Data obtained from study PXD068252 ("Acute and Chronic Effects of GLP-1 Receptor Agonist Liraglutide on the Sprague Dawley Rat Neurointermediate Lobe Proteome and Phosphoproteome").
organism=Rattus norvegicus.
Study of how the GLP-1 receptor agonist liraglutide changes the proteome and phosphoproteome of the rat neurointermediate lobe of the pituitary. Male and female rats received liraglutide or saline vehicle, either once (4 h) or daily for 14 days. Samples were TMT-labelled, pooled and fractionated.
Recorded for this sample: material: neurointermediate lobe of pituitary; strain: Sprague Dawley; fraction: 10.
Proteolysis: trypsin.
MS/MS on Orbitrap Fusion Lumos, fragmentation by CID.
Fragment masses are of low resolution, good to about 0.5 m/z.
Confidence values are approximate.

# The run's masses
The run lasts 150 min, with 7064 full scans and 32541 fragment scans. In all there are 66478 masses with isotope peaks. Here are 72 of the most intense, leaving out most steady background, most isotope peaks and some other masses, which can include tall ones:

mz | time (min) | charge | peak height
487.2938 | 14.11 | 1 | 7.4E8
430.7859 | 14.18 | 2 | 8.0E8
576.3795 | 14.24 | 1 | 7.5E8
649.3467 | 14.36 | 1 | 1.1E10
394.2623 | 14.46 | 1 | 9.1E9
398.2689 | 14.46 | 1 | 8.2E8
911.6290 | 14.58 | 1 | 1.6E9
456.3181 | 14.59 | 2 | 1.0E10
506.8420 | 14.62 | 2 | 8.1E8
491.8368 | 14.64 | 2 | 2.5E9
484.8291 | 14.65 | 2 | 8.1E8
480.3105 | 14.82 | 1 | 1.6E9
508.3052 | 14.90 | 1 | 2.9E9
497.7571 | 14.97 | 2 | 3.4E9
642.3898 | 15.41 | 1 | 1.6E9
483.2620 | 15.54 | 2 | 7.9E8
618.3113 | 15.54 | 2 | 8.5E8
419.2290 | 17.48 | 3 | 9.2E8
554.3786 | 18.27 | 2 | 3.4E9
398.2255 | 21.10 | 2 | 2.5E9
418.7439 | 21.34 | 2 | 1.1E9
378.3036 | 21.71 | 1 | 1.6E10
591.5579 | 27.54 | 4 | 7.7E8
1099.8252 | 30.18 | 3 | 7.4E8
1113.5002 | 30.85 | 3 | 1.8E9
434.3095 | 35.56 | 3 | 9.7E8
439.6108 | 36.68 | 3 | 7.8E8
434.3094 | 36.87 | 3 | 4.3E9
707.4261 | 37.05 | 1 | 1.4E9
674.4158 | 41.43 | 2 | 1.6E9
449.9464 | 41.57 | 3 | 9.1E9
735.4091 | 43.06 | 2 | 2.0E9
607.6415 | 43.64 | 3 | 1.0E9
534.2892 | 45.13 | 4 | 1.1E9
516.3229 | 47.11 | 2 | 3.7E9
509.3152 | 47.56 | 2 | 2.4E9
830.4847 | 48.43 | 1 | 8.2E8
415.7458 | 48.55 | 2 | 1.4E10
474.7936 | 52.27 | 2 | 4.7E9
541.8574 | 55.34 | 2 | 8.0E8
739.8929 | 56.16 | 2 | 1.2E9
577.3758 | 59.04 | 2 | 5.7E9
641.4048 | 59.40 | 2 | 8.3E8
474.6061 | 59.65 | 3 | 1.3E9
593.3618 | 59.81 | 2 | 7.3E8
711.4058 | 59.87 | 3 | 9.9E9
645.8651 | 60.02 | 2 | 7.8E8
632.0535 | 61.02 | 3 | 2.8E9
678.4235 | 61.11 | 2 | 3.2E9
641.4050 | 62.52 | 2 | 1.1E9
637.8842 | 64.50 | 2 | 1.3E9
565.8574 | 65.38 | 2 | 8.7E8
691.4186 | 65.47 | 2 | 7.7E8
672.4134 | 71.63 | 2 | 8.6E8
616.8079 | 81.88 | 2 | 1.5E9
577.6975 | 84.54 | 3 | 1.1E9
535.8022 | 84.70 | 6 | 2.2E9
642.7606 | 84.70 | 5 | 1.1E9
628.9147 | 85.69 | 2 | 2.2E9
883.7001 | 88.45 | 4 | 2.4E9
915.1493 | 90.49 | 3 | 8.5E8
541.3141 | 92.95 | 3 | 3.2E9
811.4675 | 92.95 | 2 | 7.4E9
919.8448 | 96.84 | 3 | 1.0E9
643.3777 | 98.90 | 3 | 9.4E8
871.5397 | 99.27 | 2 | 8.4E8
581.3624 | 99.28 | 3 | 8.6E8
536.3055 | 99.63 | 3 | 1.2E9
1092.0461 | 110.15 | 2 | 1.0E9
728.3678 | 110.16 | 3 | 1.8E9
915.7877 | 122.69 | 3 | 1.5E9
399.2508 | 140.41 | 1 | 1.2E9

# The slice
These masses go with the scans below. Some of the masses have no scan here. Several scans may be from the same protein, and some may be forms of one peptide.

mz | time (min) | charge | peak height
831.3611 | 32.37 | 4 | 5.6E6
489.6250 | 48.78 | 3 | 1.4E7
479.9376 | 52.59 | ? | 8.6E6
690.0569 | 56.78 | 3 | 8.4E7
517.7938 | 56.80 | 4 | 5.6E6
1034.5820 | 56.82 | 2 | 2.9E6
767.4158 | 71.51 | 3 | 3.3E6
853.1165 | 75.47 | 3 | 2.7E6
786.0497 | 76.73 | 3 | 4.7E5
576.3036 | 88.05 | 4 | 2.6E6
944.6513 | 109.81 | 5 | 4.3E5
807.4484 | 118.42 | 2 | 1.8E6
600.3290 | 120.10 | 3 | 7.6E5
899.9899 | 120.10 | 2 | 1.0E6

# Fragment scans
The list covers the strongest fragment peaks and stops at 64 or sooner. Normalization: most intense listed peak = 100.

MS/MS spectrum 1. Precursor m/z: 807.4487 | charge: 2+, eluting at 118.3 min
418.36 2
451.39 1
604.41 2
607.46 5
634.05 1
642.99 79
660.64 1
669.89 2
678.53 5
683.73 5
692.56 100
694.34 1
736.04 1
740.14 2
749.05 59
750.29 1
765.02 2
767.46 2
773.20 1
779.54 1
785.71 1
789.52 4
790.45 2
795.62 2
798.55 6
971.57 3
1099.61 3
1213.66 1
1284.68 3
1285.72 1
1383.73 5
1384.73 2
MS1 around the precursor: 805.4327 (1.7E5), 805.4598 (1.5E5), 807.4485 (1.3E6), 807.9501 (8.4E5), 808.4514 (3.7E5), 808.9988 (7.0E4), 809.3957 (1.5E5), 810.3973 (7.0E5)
Match: [+304.2071]-LGEYGFQNAVLV - confident
Explained peaks: b1 (418.36) | b3 (604.41) | b4 (767.46) | b6 (971.57) | b7 (1099.61) | b8 (1213.66) | b9 (1284.68) | b10 (1383.73) | precursor-H2O^2+ (798.55) | b9 13C (1285.72) | b10 13C (1384.73)

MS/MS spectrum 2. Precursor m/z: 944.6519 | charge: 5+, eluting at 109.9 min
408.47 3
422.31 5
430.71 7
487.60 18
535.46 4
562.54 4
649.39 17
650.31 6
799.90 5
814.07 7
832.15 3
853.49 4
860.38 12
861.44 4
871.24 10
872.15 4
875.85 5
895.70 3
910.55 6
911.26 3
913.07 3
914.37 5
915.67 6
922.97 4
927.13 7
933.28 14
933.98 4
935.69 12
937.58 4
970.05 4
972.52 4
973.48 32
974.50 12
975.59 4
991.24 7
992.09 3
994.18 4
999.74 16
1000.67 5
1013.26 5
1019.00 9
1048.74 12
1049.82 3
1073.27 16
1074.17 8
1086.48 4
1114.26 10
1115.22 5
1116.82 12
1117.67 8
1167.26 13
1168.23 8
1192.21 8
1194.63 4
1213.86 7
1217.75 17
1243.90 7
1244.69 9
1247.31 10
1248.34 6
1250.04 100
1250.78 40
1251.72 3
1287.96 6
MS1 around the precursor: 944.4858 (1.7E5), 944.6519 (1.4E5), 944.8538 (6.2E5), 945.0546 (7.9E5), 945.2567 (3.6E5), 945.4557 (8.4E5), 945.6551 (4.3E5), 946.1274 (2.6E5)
Match: [+304.2071]-DDNPNLPPFQRPEAEAMC[+57.0215]TSFQENPTSFLGHYLHEVAR - fairly confident
Explained peaks: y10 (1194.63) | y15^2+ (871.24) | y16^2+ (935.69) | y17^2+ (999.74) | y18^2+ (1073.27) | y19^2+ (1116.82) | y20^2+ (1167.26) | y21^2+ (1247.31) | y32^3+ (1250.04) | b3 (649.39) | b5 (860.38) | b6 (973.48) | b16^2+ (1048.74) | b17^2+ (1114.26) | b19^2+ (1244.69) | b3 13C (650.31) | b5 13C (861.44) | b6 13C (974.50)

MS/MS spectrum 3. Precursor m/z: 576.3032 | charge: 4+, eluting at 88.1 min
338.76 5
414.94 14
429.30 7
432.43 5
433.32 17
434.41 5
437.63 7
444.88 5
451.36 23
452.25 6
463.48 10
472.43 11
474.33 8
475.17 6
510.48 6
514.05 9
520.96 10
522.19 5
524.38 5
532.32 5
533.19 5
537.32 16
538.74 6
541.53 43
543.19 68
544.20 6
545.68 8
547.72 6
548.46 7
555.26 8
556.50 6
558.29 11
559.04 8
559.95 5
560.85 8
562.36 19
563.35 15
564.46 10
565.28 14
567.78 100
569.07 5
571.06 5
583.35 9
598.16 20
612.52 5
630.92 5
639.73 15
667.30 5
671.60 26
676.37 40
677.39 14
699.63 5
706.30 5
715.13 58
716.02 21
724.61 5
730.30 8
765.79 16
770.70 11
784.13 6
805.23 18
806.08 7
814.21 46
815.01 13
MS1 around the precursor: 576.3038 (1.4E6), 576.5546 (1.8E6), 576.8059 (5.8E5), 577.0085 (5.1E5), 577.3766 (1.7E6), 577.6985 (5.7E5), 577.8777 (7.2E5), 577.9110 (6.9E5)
Match: [+304.2071]-QENPTSFLGHYLHEVAR - confident
Explained peaks: y4 (474.33) | y9^2+ (541.53) | y10^2+ (598.16) | y11^2+ (671.60) | y12^2+ (715.13) | y13^2+ (765.79) | y14^2+ (814.21) | y14^3+ (543.19) | b1 (433.32) | b2 (562.36) | b3 (676.37) | b9^2+ (639.73) | b1 13C (434.41) | b3 13C (677.39)

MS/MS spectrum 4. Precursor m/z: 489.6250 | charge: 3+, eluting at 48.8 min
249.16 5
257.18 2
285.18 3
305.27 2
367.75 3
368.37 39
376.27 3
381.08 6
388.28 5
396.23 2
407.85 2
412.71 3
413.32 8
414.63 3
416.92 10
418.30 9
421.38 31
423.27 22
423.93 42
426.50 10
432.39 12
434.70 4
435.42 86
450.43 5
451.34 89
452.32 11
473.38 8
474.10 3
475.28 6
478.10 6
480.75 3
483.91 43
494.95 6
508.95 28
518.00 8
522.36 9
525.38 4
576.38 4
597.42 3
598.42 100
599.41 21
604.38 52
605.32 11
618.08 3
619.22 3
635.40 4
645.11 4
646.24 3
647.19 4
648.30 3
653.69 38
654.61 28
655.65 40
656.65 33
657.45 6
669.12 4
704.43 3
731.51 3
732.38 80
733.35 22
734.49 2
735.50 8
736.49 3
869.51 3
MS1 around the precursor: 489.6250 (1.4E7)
Match: [+304.2071]-LGEQHFK[+304.2071] - confident
Explained peaks: y1 (451.34) | y2 (598.42) | y3 (735.50) | y3^2+ (368.37) | y4^2+ (432.39) | y6^2+ (525.38) | b1 (418.30) | b2 (475.28) | b3 (604.38) | b4 (732.38) | b5 (869.51) | b5^2+ (435.42) | b6^2+ (508.95) | b5-H2O^2+ (426.50) | a3 (576.38) | precursor-H2O^3+ (483.91) | y1 13C (452.32) | y2 13C (599.41) | b3 13C (605.32) | b4 13C (733.35) | y3 13C (736.49)

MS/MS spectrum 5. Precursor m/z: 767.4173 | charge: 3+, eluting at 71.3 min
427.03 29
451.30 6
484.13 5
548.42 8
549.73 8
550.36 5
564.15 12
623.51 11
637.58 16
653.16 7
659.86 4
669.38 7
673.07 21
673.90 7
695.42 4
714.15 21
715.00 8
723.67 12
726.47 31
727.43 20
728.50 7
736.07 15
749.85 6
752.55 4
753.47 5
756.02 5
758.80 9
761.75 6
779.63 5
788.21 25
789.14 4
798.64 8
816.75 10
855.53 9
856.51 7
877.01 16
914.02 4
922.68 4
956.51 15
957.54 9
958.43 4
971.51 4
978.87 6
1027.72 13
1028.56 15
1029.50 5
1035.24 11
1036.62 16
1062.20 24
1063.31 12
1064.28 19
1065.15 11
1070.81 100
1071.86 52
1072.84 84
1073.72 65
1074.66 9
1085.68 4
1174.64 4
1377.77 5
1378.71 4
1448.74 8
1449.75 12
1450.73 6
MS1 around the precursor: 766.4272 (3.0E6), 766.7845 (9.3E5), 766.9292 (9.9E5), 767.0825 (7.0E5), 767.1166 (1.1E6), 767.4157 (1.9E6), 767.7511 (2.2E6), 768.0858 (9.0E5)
Match: [+304.2071]-K[+304.2071]DNC[+57.0215]FATEGPNLVAR - confident
Explained peaks: y6 (669.38) | y7 (726.47) | y8 (855.53) | y9 (956.51) | y10 (1027.72) | y11 (1174.64) | y13 (1448.74) | b2^2+ (427.03) | b4^2+ (564.15) | b5^2+ (637.58) | b6^2+ (673.07) | b7^2+ (723.67) | b8^2+ (788.21) | b9^2+ (816.75) | b12^2+ (978.87) | y9 13C (957.54)

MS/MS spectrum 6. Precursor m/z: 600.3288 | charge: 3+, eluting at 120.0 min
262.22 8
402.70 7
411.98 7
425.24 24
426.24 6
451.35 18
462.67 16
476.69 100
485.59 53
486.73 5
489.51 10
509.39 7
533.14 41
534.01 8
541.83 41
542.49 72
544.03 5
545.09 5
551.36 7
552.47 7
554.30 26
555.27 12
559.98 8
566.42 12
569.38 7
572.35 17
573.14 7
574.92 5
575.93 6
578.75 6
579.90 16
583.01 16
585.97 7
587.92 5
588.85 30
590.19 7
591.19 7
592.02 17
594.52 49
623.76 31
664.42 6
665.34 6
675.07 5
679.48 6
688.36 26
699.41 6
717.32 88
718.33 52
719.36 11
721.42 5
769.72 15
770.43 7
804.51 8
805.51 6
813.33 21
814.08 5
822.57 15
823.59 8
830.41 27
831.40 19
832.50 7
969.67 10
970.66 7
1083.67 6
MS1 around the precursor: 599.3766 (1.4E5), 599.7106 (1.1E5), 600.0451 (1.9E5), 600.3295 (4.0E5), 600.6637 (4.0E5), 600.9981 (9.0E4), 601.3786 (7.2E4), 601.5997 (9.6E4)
Match: [+304.2071]-VFLGTFLYEYSR - confident
Explained peaks: y2 (262.22) | y3 (425.24) | y4 (554.30) | y5 (717.32) | y6 (830.41) | y7^2+ (489.51) | b2 (551.36) | b3 (664.42) | b4 (721.42) | b5 (822.57) | b6 (969.67) | b6^2+ (485.59) | b7^2+ (541.83) | b8^2+ (623.76) | b9^2+ (688.36) | b10^2+ (769.72) | y5-H2O (699.41) | b7-H2O^2+ (533.14) | b11^2+ or y6-NH3 (813.33) | precursor-H2O^3+ (594.52) | y3 13C (426.24) | y4 13C (555.27) | y5 13C (718.33) | b5 13C (823.59) | b6 13C (970.66)

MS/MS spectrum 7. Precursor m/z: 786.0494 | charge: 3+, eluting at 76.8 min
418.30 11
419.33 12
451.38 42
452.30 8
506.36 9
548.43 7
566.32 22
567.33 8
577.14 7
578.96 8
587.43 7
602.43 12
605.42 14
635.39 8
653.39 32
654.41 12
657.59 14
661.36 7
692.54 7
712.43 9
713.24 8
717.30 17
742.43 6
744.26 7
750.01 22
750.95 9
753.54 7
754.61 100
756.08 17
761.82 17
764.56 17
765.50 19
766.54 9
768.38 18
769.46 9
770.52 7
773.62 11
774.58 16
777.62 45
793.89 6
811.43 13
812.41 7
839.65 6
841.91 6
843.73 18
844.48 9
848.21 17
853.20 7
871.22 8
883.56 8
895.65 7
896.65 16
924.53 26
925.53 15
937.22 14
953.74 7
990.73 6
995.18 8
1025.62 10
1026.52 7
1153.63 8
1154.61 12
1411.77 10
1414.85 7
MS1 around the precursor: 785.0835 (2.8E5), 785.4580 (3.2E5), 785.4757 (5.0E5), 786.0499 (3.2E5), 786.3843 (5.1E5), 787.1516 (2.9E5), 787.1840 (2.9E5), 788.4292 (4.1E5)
Match: [+304.2071]-YN[+0.9840]EVLTQC[+57.0215]C[+57.0215]TESDK[+304.2071] - fairly confident
Explained peaks: y1 (451.38) | y2 (566.32) | y3 (653.39) | y5 (883.56) | y7^2+ (602.43) | y9^2+ (717.30) | y10^2+ (773.62) | b3 (712.43) | b4 (811.43) | b5 (924.53) | b6 (1025.62) | b7 (1153.63) | y2-H2O (548.43) | y3-H2O (635.39) | b8^2+ or y8-H2O^2+ (657.59) | y10-H2O^2+ or y4-H2O (764.56) | y1 13C (452.30) | y2 13C (567.33) | y3 13C (654.41) | b4 13C (812.41) | b5 13C (925.53)

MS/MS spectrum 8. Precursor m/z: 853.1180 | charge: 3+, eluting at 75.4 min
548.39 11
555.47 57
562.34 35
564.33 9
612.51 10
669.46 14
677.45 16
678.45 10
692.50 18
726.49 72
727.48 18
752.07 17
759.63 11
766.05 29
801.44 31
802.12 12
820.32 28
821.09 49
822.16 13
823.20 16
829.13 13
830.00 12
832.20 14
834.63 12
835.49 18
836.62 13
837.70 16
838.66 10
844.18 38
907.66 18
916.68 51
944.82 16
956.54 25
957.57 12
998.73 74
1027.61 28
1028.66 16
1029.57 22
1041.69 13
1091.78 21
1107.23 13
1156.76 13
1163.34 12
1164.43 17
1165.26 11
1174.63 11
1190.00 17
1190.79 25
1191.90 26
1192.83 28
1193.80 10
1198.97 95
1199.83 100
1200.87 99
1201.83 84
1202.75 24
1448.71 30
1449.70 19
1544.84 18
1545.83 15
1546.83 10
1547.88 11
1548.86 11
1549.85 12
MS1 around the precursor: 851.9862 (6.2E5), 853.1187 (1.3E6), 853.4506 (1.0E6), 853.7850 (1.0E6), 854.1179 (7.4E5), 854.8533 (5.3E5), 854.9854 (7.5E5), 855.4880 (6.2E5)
Relative to scan 5, the neutral mass is about 257.10 Da heavier. The peaks in common include that scan's y6, y7, y9, y10, y11 and y13. Moved by the same mass, divided by the ion's charge: scan 5's b2^2+ to 555.47 (b5^2+ here), b4^2+ to 692.50 (b7^2+ here), b5^2+ to 766.05 (b8^2+ here), b6^2+ to 801.44 (b9^2+ here), b8^2+ to 916.68 (b11^2+ here).
Match: [+304.2071]-AADK[+304.2071]DNC[+57.0215]FATEGPNLVAR - confident
Explained peaks: y6 (669.46) | y7 (726.49) | y9 (956.54) | y10 (1027.61) | y11 (1174.63) | y13 (1448.71) | y15^2+ (998.73) | y17^2+ (1091.78) | b3 (562.34) | b5^2+ (555.47) | b6^2+ (612.51) | b7^2+ (692.50) | b8^2+ (766.05) | b9^2+ (801.44) | b11^2+ (916.68) | b15^2+ (1107.23) | b16^2+ (1156.76) | b11-H2O^2+ (907.66) | b14-H2O^2+ (1041.69) | y7 13C (727.48) | y9 13C (957.57) | y10 13C (1028.66) | y13 13C (1449.70)

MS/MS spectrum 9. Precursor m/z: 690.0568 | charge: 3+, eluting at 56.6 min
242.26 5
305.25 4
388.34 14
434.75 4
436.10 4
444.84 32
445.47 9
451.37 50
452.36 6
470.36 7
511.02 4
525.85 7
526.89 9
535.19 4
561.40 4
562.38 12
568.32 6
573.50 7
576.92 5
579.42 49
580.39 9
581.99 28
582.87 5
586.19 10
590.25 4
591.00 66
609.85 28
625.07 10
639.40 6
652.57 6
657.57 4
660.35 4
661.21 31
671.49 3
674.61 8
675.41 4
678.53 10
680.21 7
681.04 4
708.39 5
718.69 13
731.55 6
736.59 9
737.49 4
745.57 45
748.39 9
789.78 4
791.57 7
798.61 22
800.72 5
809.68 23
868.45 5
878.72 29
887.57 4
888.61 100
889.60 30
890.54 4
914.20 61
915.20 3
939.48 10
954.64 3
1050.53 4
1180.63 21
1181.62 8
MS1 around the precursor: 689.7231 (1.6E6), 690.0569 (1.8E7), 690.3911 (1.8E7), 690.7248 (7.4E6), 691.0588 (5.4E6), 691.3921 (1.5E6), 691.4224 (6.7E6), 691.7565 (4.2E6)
Match: LQAC[+57.0215]C[+57.0215]DK[+304.2071]PVLQK[+304.2071] - confident
Explained peaks: y1 (451.37) | y2 (579.42) | y4 (791.57) | y5 (888.61) | y5^2+ (444.84) | y6^2+ (661.21) | y7^2+ (718.69) | y8^2+ (798.61) | y9^2+ (878.72) | y9^3+ (586.19) | y10^2+ (914.20) | y10^3+ (609.85) | b2 (242.26) | b6 (748.39) | b7 (1180.63) | b7^2+ (591.00) | b8^2+ (639.40) | b10^2+ (745.57) | b11^2+ (809.68) | y2-H2O (561.40) | y2-NH3 (562.38) | b7-H2O^2+ (581.99) | b10-H2O^2+ (736.59) | y1 13C (452.36) | y2 13C (580.39) | y5 13C (889.60) | b7 13C (1181.62)

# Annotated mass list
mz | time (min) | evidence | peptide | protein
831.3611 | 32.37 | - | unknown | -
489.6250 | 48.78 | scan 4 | [+304.2071]-LGEQHFK[+304.2071] | Alb
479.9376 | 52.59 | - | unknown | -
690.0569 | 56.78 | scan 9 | LQAC[+57.0215]C[+57.0215]DK[+304.2071]PVLQK[+304.2071] | Alb
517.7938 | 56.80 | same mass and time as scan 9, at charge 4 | LQAC[+57.0215]C[+57.0215]DK[+304.2071]PVLQK[+304.2071] | Alb
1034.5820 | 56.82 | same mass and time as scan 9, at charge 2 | LQAC[+57.0215]C[+57.0215]DK[+304.2071]PVLQK[+304.2071] | Alb
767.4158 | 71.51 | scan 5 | [+304.2071]-K[+304.2071]DNC[+57.0215]FATEGPNLVAR | Alb
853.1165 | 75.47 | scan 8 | [+304.2071]-AADK[+304.2071]DNC[+57.0215]FATEGPNLVAR | Alb
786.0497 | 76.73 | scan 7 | [+304.2071]-YN[+0.9840]EVLTQC[+57.0215]C[+57.0215]TESDK[+304.2071] | Alb
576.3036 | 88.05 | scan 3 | [+304.2071]-QENPTSFLGHYLHEVAR | Alb
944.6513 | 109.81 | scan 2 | [+304.2071]-DDNPNLPPFQRPEAEAMC[+57.0215]TSFQENPTSFLGHYLHEVAR | Alb
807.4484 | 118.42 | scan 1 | [+304.2071]-LGEYGFQNAVLV | Alb
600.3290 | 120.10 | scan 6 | [+304.2071]-VFLGTFLYEYSR | Alb
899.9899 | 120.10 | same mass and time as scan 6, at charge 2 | [+304.2071]-VFLGTFLYEYSR | Alb

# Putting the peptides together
- Scans 1, 2, 3, 4, 5, 6, 7, 8 and 9: 9 peptides of Albumin (Alb, P02770). These scans cover residues 38-44, 131-168, 185-198, 299-310, 349-360, 422-433 and 585-602 of its 608 residues.